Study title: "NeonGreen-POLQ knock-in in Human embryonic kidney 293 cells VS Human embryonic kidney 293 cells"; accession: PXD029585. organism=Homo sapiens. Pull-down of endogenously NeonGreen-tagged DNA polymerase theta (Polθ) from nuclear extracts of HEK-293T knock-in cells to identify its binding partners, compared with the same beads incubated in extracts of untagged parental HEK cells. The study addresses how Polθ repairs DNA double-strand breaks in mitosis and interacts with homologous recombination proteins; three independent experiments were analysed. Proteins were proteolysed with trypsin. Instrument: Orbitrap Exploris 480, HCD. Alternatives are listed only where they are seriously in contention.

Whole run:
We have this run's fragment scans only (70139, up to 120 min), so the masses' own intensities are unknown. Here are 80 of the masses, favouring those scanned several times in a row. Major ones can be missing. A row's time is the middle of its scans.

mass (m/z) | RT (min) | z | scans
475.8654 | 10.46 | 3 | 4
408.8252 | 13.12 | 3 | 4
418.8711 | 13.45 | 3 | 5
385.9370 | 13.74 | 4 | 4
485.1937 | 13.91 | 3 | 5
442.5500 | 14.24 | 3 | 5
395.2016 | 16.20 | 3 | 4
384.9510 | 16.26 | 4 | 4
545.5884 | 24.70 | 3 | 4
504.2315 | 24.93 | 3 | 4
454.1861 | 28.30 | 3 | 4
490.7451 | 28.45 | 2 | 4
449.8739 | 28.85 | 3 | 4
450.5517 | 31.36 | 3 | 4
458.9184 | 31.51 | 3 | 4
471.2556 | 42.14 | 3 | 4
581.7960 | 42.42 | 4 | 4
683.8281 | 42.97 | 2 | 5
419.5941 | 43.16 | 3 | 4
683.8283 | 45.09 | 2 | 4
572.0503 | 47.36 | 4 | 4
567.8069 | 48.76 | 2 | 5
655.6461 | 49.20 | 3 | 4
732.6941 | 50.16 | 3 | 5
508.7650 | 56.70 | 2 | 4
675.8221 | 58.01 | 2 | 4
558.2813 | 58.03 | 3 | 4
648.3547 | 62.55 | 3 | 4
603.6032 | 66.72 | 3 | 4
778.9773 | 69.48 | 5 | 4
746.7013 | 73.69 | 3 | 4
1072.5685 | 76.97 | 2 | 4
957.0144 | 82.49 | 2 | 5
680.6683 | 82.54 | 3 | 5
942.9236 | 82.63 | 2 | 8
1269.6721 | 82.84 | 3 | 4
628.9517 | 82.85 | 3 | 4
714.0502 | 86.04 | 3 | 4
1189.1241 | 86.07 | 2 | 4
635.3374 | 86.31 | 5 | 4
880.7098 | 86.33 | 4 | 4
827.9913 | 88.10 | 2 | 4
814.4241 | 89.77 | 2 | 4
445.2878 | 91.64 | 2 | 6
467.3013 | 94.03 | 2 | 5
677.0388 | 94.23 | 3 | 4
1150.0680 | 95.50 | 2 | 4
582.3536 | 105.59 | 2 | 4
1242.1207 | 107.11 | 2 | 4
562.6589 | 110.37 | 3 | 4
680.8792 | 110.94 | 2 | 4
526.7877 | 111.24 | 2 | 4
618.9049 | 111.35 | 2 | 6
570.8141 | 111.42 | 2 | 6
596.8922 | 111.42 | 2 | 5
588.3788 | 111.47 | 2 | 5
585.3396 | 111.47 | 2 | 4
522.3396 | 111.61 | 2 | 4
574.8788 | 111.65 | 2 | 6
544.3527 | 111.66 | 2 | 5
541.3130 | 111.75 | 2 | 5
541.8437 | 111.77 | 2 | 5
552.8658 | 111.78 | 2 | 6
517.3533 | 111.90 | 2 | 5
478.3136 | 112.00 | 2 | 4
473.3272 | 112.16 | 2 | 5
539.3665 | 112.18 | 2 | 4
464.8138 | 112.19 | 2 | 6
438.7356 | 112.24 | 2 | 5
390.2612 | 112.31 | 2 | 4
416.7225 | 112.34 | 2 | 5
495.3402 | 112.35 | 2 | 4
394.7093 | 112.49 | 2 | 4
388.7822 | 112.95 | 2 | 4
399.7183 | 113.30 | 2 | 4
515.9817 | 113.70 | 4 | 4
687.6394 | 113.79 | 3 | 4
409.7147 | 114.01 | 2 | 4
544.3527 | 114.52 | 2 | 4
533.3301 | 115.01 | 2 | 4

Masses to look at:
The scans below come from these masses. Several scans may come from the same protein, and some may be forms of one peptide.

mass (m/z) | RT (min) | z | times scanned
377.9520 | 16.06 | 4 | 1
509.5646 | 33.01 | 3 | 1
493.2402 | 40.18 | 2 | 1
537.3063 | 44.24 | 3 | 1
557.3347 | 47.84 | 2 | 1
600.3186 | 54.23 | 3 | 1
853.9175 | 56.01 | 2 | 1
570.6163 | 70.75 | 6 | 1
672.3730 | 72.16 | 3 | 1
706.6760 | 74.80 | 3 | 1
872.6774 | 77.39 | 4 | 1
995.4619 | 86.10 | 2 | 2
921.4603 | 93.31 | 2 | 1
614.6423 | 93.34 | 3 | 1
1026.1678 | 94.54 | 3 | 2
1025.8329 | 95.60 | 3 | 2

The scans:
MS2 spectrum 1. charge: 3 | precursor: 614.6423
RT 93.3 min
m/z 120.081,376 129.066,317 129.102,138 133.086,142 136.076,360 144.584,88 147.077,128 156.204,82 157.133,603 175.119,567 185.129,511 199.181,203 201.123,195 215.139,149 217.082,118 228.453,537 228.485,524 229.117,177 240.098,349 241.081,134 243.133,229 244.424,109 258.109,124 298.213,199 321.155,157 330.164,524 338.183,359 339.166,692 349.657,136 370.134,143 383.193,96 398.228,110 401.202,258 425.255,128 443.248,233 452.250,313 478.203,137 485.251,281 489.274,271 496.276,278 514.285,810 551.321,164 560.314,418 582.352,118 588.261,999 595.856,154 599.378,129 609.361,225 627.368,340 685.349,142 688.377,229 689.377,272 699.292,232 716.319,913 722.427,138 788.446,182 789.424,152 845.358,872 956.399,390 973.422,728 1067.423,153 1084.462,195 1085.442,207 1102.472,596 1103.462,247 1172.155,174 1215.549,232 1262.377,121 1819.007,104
Marked peaks: y_1 = 175.119 | y_2 = 338.183 | y_3 = 485.251 | y_4 = 588.261 | y_5 = 716.319 | y_6 = 845.358 | y_7 = 973.422 | y_8 = 1102.472 | y_9 = 1215.549 | b_2 = 185.129 | b_3 = 298.213 | b_5 = 514.285 | b_6 = 627.368 | y_2-NH3 = 321.155 | y_5-NH3 = 699.292 | y_7-NH3 = 956.399 | y_7-H2O 2+ = 478.203 | y_8-H2O = 1084.462 | y_8-NH3 = 1085.442 | b_5-H2O = 496.276 | b_6-H2O = 609.361 | a_2 = 157.133 | a_6 = 599.378 | int DI-CO = 201.123 | int LT = 215.139 | int TD = 217.082 | int DI = 229.117 | int EQ-H2O = 240.098 | int LE = 243.133 | int EQ = 258.109 | int LTD = 330.164 | int ALTD = 401.202 | int LTDI = 443.248 | immonium F = 120.081 | immonium Y = 136.076
Top candidate: LALTDILEQEQCFYR
Conf.: very strong
Lower-ranked matches: -

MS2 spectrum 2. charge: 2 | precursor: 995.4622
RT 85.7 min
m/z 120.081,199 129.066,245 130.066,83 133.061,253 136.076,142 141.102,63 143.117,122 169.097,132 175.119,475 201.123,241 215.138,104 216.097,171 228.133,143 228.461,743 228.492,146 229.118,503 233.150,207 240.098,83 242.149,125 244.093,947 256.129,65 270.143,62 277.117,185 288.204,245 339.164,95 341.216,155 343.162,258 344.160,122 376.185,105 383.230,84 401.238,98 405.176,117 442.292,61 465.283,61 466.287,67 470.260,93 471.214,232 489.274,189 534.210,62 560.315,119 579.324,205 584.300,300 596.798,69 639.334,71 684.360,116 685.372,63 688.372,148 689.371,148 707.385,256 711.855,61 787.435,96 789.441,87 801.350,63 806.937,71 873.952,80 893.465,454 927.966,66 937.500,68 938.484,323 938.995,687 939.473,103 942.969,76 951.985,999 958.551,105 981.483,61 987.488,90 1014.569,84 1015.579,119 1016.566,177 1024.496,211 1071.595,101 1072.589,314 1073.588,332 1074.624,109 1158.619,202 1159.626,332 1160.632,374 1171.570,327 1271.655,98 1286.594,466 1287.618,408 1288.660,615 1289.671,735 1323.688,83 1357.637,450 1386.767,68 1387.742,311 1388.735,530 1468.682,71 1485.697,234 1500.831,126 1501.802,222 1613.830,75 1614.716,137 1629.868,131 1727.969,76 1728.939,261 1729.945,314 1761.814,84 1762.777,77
Marked peaks: y_1 = 175.119 | y_2 = 288.204 | y_4 = 579.324 | y_5 = 707.385 | y_6 = 893.465 | y_7 = 1024.496 | y_8 = 1171.570 | y_9 = 1286.594 | y_10 = 1357.637 | y_11 = 1485.697 | y_12 = 1614.716 | y_13 = 1761.814 | b_2 = 229.118 | b_3 = 376.185 | y_11-NH3 = 1468.682 | b_7-H2O = 801.350 | a_2 = 201.123 | int FEQ = 405.176 | immonium F = 120.081 | immonium Y = 136.076
Top candidate: VEFEQADFMWQYQLR
Conf.: very strong
Lower-ranked matches: -

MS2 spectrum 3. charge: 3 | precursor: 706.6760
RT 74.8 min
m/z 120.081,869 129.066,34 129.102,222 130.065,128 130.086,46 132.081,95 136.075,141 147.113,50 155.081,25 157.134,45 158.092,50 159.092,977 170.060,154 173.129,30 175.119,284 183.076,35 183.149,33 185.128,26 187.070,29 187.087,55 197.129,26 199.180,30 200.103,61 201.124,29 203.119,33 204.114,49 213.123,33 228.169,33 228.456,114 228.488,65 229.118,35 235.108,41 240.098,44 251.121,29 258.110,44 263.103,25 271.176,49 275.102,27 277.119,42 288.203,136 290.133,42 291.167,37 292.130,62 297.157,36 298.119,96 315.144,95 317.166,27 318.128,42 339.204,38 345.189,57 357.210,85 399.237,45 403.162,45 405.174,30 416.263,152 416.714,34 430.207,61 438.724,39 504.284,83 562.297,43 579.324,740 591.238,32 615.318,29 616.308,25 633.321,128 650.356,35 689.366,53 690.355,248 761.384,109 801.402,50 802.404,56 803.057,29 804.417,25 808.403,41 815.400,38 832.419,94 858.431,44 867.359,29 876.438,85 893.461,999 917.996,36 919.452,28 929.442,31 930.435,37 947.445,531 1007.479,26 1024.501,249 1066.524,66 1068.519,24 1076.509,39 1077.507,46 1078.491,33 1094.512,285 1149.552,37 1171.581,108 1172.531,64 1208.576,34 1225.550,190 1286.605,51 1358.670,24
Compared with scan 2, this peptide measures about 128.10 Da heavier. The peaks in common include that scan's y_1, y_2, y_4, y_6, y_7, y_8 and y_9. Shifted by that mass: scan 2's b_2 to 357.210 (b_3 here), b_3 to 504.284 (b_4 here).
Marked peaks: y_1 = 175.119 | y_2 = 288.203 | y_3 = 416.263 | y_4 = 579.324 | y_6 = 893.461 | y_7 = 1024.501 | y_8 = 1171.581 | y_9 = 1286.605 | b_2 = 228.169 | b_3 = 357.210 | b_4 = 504.284 | b_5 = 633.321 | b_5 2+ = 317.166 | b_6 = 761.384 | b_7 = 832.419 | b_7 2+ = 416.714 | b_8 = 947.445 | b_9 = 1094.512 | b_10 = 1225.550 | y_1-NH3 = 158.092 | y_2-NH3 = 271.176 | y_3-NH3 = 399.237 | y_4-NH3 = 562.297 | y_5-NH3 = 690.355 | y_6-NH3 = 876.438 | y_6-NH3 2+ = 438.724 | y_7-NH3 = 1007.479 | b_3-H2O = 339.204 | b_5-H2O = 615.318 | b_7-NH3 = 815.400 | b_8-H2O = 929.442 | b_9-H2O = 1076.509 | a_8 = 919.452 | a_9 = 1066.524 | int AD = 187.070 | int QA = 200.103 | int VE-CO = 201.124 | int VE = 229.118 | int DF-CO = 235.108 | int EQ-H2O = 240.098 | int EQ = 258.110 | int DF = 263.103 | int EF = 277.119 | int MW-CO = 290.133 | int QY = 292.130 | int WQ = 315.144 | int MW = 318.128 | int FEQ = 405.174 | immonium F = 120.081 | immonium Y = 136.075 | immonium W = 159.092 | b_9-H2O M+1 = 1077.507
Top candidate: KVEFEQADFMWQYQLR
Conf.: very strong
Lower-ranked matches: -

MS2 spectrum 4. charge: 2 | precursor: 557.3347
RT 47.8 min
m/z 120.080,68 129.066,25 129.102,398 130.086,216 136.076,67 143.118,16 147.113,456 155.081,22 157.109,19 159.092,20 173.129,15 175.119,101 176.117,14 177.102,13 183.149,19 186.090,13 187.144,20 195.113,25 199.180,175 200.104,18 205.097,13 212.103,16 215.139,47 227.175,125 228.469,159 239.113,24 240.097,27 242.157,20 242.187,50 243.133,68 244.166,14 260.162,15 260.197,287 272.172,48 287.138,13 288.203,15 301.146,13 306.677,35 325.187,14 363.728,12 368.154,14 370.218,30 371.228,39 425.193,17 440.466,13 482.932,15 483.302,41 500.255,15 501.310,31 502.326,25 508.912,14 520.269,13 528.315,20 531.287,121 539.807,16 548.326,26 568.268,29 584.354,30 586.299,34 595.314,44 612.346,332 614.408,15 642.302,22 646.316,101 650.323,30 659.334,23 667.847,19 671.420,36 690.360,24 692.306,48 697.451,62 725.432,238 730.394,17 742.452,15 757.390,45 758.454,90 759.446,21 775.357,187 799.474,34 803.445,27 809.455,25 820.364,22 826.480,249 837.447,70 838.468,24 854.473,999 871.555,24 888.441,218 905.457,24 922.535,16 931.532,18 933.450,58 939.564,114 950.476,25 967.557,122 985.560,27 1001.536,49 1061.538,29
Marked peaks: y_1 = 147.113 | y_2 = 260.197 | y_4 = 502.326 | b_3 = 370.218 | b_4 = 483.302 | b_4 2+ = 242.157 | b_5 = 612.346 | b_5 2+ = 306.677 | b_6 = 725.432 | b_7 = 854.473 | b_8 = 967.557 | y_1-H2O = 129.102 | y_1-NH3 = 130.086 | y_2-H2O = 242.187 | y_3-H2O = 371.228 | y_6-H2O 2+ = 363.728 | b_5-NH3 = 595.314 | b_7-NH3 = 837.447 | a_5 = 584.354 | a_7 = 826.480 | a_8 = 939.564 | p-H2O 2+ = 548.326 | int LE-CO = 215.139 | int LE = 243.133
Top candidate: RNVLELEIK
Conf.: very strong
Lower-ranked matches: -

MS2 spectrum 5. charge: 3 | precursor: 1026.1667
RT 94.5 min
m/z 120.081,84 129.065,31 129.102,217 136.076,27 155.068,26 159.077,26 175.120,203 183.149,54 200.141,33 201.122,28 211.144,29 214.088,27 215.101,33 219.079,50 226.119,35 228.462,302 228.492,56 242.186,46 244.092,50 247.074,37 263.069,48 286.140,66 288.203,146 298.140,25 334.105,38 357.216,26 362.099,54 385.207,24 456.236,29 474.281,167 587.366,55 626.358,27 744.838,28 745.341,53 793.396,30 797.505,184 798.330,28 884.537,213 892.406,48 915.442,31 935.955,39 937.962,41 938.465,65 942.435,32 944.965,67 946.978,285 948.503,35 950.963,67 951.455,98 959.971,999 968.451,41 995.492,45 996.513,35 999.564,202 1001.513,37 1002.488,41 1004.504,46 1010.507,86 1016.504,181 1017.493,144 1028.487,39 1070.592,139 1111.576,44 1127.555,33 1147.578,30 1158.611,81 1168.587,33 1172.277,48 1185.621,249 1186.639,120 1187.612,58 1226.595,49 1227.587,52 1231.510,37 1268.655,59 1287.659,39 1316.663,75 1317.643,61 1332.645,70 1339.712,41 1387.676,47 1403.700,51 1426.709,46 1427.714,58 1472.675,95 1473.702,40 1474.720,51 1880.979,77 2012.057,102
Marked peaks: y_1 = 175.120 | y_2 = 288.203 | y_3 = 474.281 | y_4 = 587.366 | y_6 = 797.505 | y_7 = 884.537 | y_8 = 999.564 | y_9 = 1070.592 | y_10 = 1185.621 | y_11 = 1332.645 | y_12 = 1403.700 | b_2 = 242.186 | b_10 = 1111.576 | b_11 = 1226.595 | b_13 = 1472.675 | b_14 2+ = 793.396 | y_10-NH3 = 1168.587 | y_11-CH4SO = 1268.655 | y_13-NH3 = 1473.702 | b_9-NH3 = 995.492 | p-CH4SO 3+ = 1004.504 | int AM[+15.9949]D = 334.105 | int DMD = 362.099
Top candidate: KIPLMNGEEVDMDLSAM[+15.9949]DADSPLLWIR isolated at M+1
Conf.: strong
Lower-ranked matches: KIPLMNGEEVDM[+15.9949]DLSAMDADSPLLWIR isolated at M+1 [very weak]
These differ only in where the modification sits.

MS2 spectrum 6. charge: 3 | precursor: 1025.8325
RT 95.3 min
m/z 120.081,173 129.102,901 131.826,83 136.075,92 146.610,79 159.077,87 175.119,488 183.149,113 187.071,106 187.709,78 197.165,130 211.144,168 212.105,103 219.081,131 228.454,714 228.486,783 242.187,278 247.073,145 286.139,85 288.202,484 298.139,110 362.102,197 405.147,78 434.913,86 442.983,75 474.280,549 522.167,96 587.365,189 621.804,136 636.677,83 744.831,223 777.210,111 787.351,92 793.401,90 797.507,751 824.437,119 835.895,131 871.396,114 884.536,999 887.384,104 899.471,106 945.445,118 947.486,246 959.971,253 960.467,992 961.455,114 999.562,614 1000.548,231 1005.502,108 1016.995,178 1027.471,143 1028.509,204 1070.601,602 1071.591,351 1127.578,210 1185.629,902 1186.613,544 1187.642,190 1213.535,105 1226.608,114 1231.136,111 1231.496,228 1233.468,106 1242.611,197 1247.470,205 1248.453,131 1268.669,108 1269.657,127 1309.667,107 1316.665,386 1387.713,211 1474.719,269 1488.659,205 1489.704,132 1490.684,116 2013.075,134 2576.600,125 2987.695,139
Marked peaks: y_1 = 175.119 | y_2 = 288.202 | y_3 = 474.280 | y_4 = 587.365 | y_6 = 797.507 | y_7 = 884.536 | y_8 = 999.562 | y_9 = 1070.601 | y_10 = 1185.629 | y_11 = 1316.665 | y_12 = 1387.713 | y_13 = 1474.719 | y_25 3+ = 945.445 | b_2 = 242.187 | b_8 = 899.471 | b_9 = 1028.509 | b_10 = 1127.578 | b_11 = 1242.611 | b_11 2+ = 621.804 | b_13 = 1488.659 | b_13 2+ = 744.831 | b_15-H2O 2+ = 835.895 | b_16-H2O 2+ = 871.396 | int SA = 159.077 | int IP-CO = 183.149 | int GE = 187.071 | int IP = 211.144 | int DM-CO = 219.081 | int DM = 247.073 | int DMD = 362.102 | int SAMD = 405.147
Top candidate: KIPLM[+15.9949]NGEEVDMDLSAMDADSPLLWIR
Conf.: very strong
Lower-ranked matches: -

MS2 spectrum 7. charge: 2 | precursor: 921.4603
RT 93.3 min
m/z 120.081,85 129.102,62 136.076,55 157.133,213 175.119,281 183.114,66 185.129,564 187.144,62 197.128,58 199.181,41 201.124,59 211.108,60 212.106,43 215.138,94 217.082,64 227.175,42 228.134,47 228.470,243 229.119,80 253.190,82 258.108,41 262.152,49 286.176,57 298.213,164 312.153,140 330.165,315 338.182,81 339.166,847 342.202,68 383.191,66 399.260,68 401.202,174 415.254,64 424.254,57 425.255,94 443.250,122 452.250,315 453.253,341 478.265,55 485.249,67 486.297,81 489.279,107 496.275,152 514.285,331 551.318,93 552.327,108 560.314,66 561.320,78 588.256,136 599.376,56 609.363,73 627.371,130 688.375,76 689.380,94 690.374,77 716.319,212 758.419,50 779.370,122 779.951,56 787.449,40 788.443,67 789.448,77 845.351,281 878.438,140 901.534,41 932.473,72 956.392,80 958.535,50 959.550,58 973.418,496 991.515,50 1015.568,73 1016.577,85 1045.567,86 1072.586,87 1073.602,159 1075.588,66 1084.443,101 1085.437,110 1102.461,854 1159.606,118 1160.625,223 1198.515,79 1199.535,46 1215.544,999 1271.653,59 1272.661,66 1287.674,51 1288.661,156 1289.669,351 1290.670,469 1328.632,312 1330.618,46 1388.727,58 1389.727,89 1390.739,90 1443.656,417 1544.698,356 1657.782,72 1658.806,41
The same neutral mass as scan 1, in a different charge state and at about the same time. The peaks in common include scan 1's y_2, y_3, y_4, y_5, y_6, y_7, y_8 and y_9.
Marked peaks: y_1 = 175.119 | y_2 = 338.182 | y_3 = 485.249 | y_4 = 588.256 | y_5 = 716.319 | y_6 = 845.351 | y_7 = 973.418 | y_8 = 1102.461 | y_9 = 1215.544 | y_10 = 1328.632 | y_11 = 1443.656 | y_12 = 1544.698 | y_13 = 1657.782 | b_2 = 185.129 | b_3 = 298.213 | b_4 = 399.260 | b_5 = 514.285 | b_6 = 627.371 | y_7-NH3 = 956.392 | y_8-H2O = 1084.443 | y_8-NH3 = 1085.437 | y_9-NH3 = 1198.515 | b_5-H2O = 496.275 | b_6-H2O = 609.363 | a_2 = 157.133 | a_6 = 599.376 | int LT-CO = 187.144 | int LT-H2O = 197.128 | int IL-CO = 199.181 | int DI-CO = 201.124 | int LT = 215.138 | int TD = 217.082 | int IL = 227.175 | int DI = 229.119 | int EQ = 258.108 | int ALT = 286.176 | int LTD-H2O = 312.153 | int LTD = 330.165 | int DIL = 342.202 | int ALTD = 401.202 | int LTDI = 443.250 | immonium F = 120.081 | immonium Y = 136.076
Top candidate: LALTDILEQEQCFYR
Conf.: very strong
Lower-ranked matches: -

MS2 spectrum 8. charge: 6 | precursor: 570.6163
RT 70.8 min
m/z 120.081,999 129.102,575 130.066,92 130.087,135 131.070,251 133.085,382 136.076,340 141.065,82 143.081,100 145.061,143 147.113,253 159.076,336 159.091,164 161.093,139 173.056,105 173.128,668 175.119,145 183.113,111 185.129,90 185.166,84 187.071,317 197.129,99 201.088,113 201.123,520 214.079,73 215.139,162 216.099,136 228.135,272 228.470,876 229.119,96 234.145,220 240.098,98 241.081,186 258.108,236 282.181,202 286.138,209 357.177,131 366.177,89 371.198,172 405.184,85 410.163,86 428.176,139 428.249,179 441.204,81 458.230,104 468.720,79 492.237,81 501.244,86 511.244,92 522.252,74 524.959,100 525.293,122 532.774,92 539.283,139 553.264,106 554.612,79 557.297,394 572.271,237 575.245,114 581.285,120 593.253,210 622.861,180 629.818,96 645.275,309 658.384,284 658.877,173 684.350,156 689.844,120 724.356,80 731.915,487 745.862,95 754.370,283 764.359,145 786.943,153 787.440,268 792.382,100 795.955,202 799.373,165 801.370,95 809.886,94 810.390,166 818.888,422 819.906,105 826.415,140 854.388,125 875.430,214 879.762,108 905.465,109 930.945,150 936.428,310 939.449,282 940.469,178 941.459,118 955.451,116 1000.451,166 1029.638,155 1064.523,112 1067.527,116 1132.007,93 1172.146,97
Marked peaks: y_1 = 147.113 | y_2 = 234.145 | y_3 = 371.198 | y_5 2+ = 286.138 | y_6 = 684.350 | y_7 = 799.373 | y_8 = 936.428 | y_8 2+ = 468.720 | y_9 = 1064.523 | y_9 2+ = 532.774 | y_12 2+ = 689.844 | y_13 2+ = 754.370 | y_14 2+ = 818.888 | y_15 2+ = 875.430 | y_16 2+ = 939.449 | b_2 = 201.123 | b_4 = 428.249 | b_5 = 557.297 | y_1-H2O = 129.102 | y_1-NH3 = 130.087 | y_5-H2O = 553.264 | y_13-NH3 2+ = 745.862 | y_14-H2O 2+ = 809.886 | y_14-NH3 2+ = 810.390 | y_16-NH3 2+ = 930.945 | b_2-H2O = 183.113 | b_3-H2O = 282.181 | b_5-H2O = 539.283 | b_15-H2O 2+ = 826.415 | a_2 = 173.128 | int VQE = 357.177 | int HDI = 366.177 | immonium F = 120.081
Top candidate: VTVQELDGSFNHTLQIEENSLKHDIPCHSK
Conf.: very strong
Lower-ranked matches: -

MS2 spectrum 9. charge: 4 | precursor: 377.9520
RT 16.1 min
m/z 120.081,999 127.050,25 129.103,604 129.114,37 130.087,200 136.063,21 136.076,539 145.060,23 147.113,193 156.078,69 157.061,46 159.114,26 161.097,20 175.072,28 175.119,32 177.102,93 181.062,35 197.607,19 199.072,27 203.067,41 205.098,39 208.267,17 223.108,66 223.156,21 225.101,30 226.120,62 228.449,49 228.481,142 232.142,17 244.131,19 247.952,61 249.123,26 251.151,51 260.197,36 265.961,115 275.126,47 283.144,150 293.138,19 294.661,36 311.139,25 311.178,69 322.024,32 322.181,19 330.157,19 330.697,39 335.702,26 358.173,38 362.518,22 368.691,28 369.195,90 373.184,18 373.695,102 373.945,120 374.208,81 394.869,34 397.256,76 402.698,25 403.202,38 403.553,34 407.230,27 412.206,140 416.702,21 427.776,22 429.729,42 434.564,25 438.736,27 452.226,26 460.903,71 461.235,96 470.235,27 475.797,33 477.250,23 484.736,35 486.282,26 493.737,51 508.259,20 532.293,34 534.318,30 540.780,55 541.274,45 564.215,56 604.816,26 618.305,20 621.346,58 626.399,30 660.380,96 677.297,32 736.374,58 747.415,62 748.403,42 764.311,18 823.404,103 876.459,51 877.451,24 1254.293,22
Marked peaks: y_1 = 147.113 | y_3 = 407.230 | y_5 = 660.380 | y_5 2+ = 330.697 | y_6 = 747.415 | y_6 2+ = 374.208 | y_7 = 876.459 | y_7 2+ = 438.736 | y_9 2+ = 540.780 | y_10 2+ = 604.816 | y_10 3+ = 403.553 | y_12 3+ = 460.903 | y_1-H2O = 129.103 | y_1-NH3 = 130.087 | y_5-NH3 2+ = 322.181 | y_7-H2O 2+ = 429.729 | b_3-H2O = 283.144 | b_7-NH3 2+ = 373.184 | b_8-NH3 2+ = 416.702 | p-NH3 4+ = 373.695 | int GF-CO = 177.102 | int GF = 205.098 | int DK = 244.131 | int GDKG = 358.173 | int ESPR = 470.235 | immonium F = 120.081 | immonium R = 129.114 | immonium Y = 136.076 | p-NH3 4+ M+1 = 373.945 | y_12 3+ M+1 = 461.235
Top candidate: KGDKGFESPRPYK
Conf.: very strong
Lower-ranked matches: -
Probable second peptide in the scan: FYSDSHHLK (3+), giving y_2 = 260.197 | b_2 = 311.139 | y_3 = 397.256 | y_4 = 534.318 | y_5 = 621.346 | y_6 = 736.374 | y_7 = 823.404

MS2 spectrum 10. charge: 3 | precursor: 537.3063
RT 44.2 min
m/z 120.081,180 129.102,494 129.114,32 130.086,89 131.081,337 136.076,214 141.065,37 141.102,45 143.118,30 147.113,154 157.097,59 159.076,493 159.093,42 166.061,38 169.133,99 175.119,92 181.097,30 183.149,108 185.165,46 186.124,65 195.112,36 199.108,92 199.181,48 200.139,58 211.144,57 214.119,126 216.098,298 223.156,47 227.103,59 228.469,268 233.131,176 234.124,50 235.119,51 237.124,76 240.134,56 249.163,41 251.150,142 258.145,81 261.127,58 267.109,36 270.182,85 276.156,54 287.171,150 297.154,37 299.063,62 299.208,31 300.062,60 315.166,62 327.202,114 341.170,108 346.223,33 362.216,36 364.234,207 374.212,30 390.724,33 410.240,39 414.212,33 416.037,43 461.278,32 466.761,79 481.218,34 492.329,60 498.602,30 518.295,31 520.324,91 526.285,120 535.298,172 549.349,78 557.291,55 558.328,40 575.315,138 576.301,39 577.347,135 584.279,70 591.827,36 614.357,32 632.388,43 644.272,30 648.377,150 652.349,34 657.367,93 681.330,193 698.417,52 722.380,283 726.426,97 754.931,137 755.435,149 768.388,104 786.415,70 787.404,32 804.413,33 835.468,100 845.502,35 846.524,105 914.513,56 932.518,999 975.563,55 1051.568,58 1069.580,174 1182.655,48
Marked peaks: y_1 = 147.113 | y_2 = 276.156 | y_4 = 461.278 | y_5 = 518.295 | y_6 = 575.315 | y_7 = 722.380 | y_8 = 835.468 | y_9 = 932.518 | y_9 2+ = 466.761 | y_10 = 1069.580 | y_10 2+ = 535.298 | y_11 = 1182.655 | y_11 2+ = 591.827 | y_12 2+ = 648.377 | y_14 2+ = 726.426 | y_15 2+ = 754.931 | b_2 = 159.076 | b_3 = 216.098 | b_4 = 315.166 | y_1-H2O = 129.102 | y_1-NH3 = 130.086 | y_2-H2O = 258.145 | y_9-H2O = 914.513 | y_10-H2O = 1051.568 | y_10-H2O 2+ = 526.285 | b_2-H2O = 141.065 | b_4-H2O = 297.154 | b_5-H2O = 410.240 | a_2 = 131.081 | a_4 = 287.171 | int GV = 157.097 | int PI-CO = 183.149 | int GK = 186.124 | int PI = 211.144 | int GGV = 214.119 | int LH-CO = 223.156 | int HP = 235.119 | int LH = 251.150 | int GVL = 270.182 | int GGVL = 327.202 | int LLH = 364.234 | immonium F = 120.081 | y_15 2+ M+1 = 755.435
Top candidate: TGGVLLHPIFGGGKEK
Conf.: very strong
Lower-ranked matches: -

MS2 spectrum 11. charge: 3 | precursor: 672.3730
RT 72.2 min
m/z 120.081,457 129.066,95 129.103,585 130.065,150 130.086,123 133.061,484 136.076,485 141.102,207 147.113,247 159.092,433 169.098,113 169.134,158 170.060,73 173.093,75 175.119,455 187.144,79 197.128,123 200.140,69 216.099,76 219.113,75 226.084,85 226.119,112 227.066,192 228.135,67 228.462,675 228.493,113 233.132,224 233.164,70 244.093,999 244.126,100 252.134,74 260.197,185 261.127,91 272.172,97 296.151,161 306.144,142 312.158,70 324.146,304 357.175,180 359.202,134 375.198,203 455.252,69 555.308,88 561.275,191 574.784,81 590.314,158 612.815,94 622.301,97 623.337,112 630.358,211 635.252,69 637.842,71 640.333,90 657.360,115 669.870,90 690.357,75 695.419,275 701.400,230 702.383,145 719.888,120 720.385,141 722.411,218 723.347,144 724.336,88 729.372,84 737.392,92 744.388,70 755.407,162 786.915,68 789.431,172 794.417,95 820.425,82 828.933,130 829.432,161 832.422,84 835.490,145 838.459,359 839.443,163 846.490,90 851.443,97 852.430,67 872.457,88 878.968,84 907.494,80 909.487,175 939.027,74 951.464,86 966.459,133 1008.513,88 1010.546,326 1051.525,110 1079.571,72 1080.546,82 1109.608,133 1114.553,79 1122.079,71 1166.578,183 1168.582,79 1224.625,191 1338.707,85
Marked peaks: y_1 = 147.113 | y_2 = 260.197 | y_5 = 623.337 | y_6 = 722.411 | y_7 = 835.490 | y_15 2+ = 939.027 | b_2 = 324.146 | b_8 = 1051.525 | b_9 2+ = 590.314 | y_1-H2O = 129.103 | y_1-NH3 = 130.086 | b_10-H2O 2+ = 637.842 | a_2 = 296.151 | immonium Y = 136.076 | immonium W = 159.092
Top candidate: HWIKEELDKIVAYELK isolated at M+1
Conf.: strong
Lower-ranked matches: -

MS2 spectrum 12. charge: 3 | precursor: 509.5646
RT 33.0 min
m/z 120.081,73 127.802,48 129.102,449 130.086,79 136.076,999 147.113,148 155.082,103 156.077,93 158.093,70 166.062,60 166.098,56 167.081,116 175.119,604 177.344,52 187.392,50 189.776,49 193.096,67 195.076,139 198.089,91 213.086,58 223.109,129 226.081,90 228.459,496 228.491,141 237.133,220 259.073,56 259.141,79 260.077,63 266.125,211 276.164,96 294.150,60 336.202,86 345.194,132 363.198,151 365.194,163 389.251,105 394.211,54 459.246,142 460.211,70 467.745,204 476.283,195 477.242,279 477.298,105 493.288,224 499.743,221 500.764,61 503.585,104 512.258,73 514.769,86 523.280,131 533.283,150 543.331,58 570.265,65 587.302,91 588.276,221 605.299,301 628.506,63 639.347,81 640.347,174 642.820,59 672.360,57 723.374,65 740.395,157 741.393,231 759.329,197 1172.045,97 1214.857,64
Marked peaks: y_1 = 175.119 | y_2 = 276.164 | y_3 = 363.198 | y_4 = 477.242 | y_5 = 605.299 | b_3 = 266.125 | b_4 = 365.194 | b_5 = 512.258 | b_8 = 759.329 | y_1-NH3 = 158.093 | y_2-NH3 = 259.141 | y_4-NH3 = 460.211 | y_5-NH3 = 588.276 | y_5-H2O 2+ = 294.150 | immonium F = 120.081 | immonium Y = 136.076
Top candidate: GAHVFSCGYQNSTR
Conf.: very strong
Lower-ranked matches: -

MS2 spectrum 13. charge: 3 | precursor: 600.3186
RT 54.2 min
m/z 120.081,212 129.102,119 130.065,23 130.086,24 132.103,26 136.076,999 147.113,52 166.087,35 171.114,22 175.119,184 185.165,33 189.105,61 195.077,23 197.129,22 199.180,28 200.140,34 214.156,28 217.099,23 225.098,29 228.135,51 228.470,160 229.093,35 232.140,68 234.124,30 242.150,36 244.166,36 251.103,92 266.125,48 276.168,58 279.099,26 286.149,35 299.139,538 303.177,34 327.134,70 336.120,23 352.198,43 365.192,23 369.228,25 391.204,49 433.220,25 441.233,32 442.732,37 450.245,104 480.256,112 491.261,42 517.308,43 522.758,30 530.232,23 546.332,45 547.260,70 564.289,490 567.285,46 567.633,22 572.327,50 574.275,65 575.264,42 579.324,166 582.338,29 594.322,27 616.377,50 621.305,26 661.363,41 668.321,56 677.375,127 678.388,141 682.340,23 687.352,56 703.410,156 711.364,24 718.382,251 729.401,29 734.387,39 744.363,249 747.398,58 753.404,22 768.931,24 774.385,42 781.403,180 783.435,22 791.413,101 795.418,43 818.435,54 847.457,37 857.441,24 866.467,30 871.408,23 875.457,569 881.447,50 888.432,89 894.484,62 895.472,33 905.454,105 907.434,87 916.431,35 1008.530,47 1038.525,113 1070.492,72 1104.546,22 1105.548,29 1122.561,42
Marked peaks: y_1 = 175.119 | y_2 = 303.177 | y_3 = 450.245 | y_4 = 564.289 | y_5 = 677.375 | y_6 = 791.413 | y_7 = 905.454 | b_3 = 352.198 | b_4 = 480.256 | b_5 = 579.324 | b_6 = 678.388 | b_7 = 781.403 | b_7 2+ = 391.204 | b_8 = 894.484 | b_9 = 1008.530 | b_10 = 1122.561 | y_2-NH3 = 286.149 | y_3-NH3 = 433.220 | y_4-NH3 = 547.260 | y_6-NH3 = 774.385 | y_7-NH3 = 888.432 | b_2-H2O = 197.129 | b_6-NH3 = 661.363 | b_10-NH3 = 1105.548 | a_7 = 753.404 | int HQV = 365.192 | immonium F = 120.081
Top candidate: LTHQVVCINNINFQR
Conf.: very strong
Lower-ranked matches: -

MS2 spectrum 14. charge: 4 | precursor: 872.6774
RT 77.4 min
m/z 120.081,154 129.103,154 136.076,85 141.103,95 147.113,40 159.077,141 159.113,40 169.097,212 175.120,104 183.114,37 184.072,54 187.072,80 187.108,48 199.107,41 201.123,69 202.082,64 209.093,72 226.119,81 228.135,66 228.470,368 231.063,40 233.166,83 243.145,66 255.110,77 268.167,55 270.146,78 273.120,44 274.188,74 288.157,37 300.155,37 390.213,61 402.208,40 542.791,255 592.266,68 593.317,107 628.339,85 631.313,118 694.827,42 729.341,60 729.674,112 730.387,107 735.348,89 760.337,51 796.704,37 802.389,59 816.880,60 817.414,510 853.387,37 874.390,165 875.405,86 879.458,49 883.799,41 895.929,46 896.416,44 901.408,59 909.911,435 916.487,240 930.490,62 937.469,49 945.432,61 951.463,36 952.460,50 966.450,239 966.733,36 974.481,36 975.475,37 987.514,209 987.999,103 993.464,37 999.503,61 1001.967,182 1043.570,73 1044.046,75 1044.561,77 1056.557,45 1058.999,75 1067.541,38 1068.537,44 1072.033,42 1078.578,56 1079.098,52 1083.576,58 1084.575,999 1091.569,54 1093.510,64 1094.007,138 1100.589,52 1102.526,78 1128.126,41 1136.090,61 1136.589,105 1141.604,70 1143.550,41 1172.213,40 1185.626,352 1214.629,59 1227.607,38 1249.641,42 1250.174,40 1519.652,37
Marked peaks: y_1 = 175.120 | y_2 = 274.188 | y_5 = 631.313 | y_6 = 730.387 | y_7 = 817.414 | y_8 = 916.487 | y_9 = 987.514 | y_10 = 1084.575 | y_10 2+ = 542.791 | y_11 = 1185.626 | y_11 2+ = 593.317 | b_2 = 243.145 | b_3 = 390.213 | b_5 = 592.266 | b_11 2+ = 694.827 | b_12 = 1519.652 | b_12 2+ = 760.337 | b_13 2+ = 816.880 | b_14 2+ = 874.390 | b_15 2+ = 909.911 | b_16 2+ = 966.450 | b_17 2+ = 1001.967 | b_18 2+ = 1058.999 | b_19 2+ = 1102.526 | b_19 3+ = 735.348 | y_10-NH3 = 1067.541 | b_2-NH3 = 226.119 | b_15-NH3 2+ = 901.408 | b_17-NH3 2+ = 993.464 | b_19-H2O 2+ = 1093.510 | b_19-NH3 2+ = 1094.007 | b_20-NH3 2+ = 1143.550 | int PA-CO = 141.103 | int DA-CO = 159.077 | int SV-CO = 159.113 | int PA = 169.097 | int VT-H2O = 183.114 | int NS-H2O = 184.072 | int DA = 187.072 | int SV = 187.108 | int TP = 199.107 | int VT = 201.123 | int NS = 202.082 | int ANS-H2O = 255.110 | int PAV = 268.167 | int TPA = 270.146 | int ANS = 273.120 | int SVT = 288.157 | int IDA = 300.155 | immonium F = 120.081 | immonium Y = 136.076 | y_10-NH3 M+1 = 1068.537
Top candidate: NKFSDNYYRAEMIDALANSVTPAVSVNNEVR
Conf.: very strong
Lower-ranked matches: -

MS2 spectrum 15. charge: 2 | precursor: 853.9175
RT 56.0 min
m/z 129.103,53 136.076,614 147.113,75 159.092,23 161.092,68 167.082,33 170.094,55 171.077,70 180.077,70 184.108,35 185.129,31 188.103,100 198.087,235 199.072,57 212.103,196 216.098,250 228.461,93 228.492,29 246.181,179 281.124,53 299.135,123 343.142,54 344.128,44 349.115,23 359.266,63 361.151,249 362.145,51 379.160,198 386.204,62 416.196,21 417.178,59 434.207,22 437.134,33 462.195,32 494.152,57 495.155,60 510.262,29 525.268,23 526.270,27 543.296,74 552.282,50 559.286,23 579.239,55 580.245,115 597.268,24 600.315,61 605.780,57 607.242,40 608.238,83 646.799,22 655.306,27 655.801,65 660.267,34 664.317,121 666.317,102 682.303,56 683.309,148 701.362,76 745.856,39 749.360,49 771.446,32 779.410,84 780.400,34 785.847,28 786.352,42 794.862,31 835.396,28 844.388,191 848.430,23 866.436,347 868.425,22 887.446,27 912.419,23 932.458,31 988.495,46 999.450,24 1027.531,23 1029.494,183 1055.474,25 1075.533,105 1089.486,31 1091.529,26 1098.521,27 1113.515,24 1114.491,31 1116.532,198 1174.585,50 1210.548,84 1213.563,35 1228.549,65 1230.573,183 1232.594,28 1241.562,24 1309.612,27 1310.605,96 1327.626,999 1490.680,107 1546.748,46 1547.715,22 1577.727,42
Marked peaks: y_1 = 147.113 | y_5 = 543.296 | y_6 = 600.315 | y_7 = 701.362 | y_8 = 887.446 | y_9 = 988.495 | y_10 = 1075.533 | y_11 = 1174.585 | b_2 = 185.129 | b_4 = 386.204 | y_1-H2O = 129.103 | y_5-NH3 = 526.270 | immonium W = 159.092
Top candidate: IANSM[+15.9949]VSTWTGPPAMK
Conf.: strong
Lower-ranked matches: -
Probable second peptide in the scan: QSYPNSYSLNRYDV (2+), giving b_2 = 216.098 | b_3 = 379.160 | y_4 = 552.282 | y_5 = 666.317 | y_6 = 779.410 | y_7 = 866.436 | y_8 = 1029.494 | y_9 = 1116.532 | y_10 = 1230.573 | y_11 = 1327.626 | y_13 = 1577.727

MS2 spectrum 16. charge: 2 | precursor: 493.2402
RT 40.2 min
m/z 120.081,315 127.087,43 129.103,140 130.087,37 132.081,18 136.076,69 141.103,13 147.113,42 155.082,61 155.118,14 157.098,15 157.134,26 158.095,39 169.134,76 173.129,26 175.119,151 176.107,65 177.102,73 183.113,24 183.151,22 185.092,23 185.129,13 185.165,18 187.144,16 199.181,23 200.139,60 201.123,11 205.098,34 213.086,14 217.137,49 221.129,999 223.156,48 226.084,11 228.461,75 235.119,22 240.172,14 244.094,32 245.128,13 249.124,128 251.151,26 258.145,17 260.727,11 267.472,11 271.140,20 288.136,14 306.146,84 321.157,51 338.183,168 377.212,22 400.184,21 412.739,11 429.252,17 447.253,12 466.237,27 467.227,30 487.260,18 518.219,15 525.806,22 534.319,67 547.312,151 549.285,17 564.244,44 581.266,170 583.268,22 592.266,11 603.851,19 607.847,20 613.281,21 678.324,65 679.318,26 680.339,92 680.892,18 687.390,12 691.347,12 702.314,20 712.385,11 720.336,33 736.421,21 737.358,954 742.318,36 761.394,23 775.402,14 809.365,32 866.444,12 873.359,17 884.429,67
Marked peaks: y_1 = 175.119 | y_2 = 338.183 | y_3 = 467.227 | y_4 = 581.266 | y_5 = 680.339 | y_6 = 737.358 | y_7 = 884.429 | b_2 = 249.124 | b_3 = 306.146 | y_1-NH3 = 158.095 | y_2-NH3 = 321.157 | y_4-NH3 = 564.244 | y_6-NH3 = 720.336 | b_3-H2O = 288.136 | a_2 = 221.129 | int GV-CO = 129.103 | int GV = 157.098 | int FG-CO = 177.102 | int FG = 205.098 | int NE-H2O = 226.084 | int NE = 244.094 | int GVN = 271.140 | int GVNE = 400.184 | immonium F = 120.081 | immonium Y = 136.076
Top candidate: TFGVNEYR
Conf.: very strong
Lower-ranked matches: -

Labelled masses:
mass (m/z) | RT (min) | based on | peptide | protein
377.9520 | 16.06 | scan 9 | KGDKGFESPRPYK | TAF2
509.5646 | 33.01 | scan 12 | GAHVFSCGYQNSTR | TAF2
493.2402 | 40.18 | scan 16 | TFGVNEYR | TAF2
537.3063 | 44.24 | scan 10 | TGGVLLHPIFGGGKEK | TAF2
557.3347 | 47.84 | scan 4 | RNVLELEIK | TAF2
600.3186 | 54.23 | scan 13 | LTHQVVCINNINFQR | TAF2
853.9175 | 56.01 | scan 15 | IANSM[+15.9949]VSTWTGPPAMK | TAF2
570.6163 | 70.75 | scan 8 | VTVQELDGSFNHTLQIEENSLKHDIPCHSK | TAF2
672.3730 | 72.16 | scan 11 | HWIKEELDKIVAYELK isolated at M+1 | TAF2
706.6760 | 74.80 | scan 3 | KVEFEQADFMWQYQLR | TAF2
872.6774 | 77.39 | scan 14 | NKFSDNYYRAEMIDALANSVTPAVSVNNEVR | TAF2
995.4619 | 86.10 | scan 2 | VEFEQADFMWQYQLR | TAF2
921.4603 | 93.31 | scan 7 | LALTDILEQEQCFYR | TAF2
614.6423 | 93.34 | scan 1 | LALTDILEQEQCFYR | TAF2
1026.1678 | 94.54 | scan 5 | KIPLMNGEEVDMDLSAM[+15.9949]DADSPLLWIR isolated at M+1 (site uncertain) | TAF2
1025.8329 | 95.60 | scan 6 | KIPLM[+15.9949]NGEEVDMDLSAMDADSPLLWIR | TAF2

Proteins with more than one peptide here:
- Scans 1, 2, 3, 4, 5, 6, 7, 8, 9, 10, 11, 12, 13, 14, 15 and 16: 14 peptides of Transcription initiation factor TFIID subunit 2 (TAF2, Q6P1X5). These scans cover residues 15-42, 174-187, 385-424, 541-549, 566-595, 603-629, 639-654, 679-693, 705-720 and 787-817 of its 1199 residues.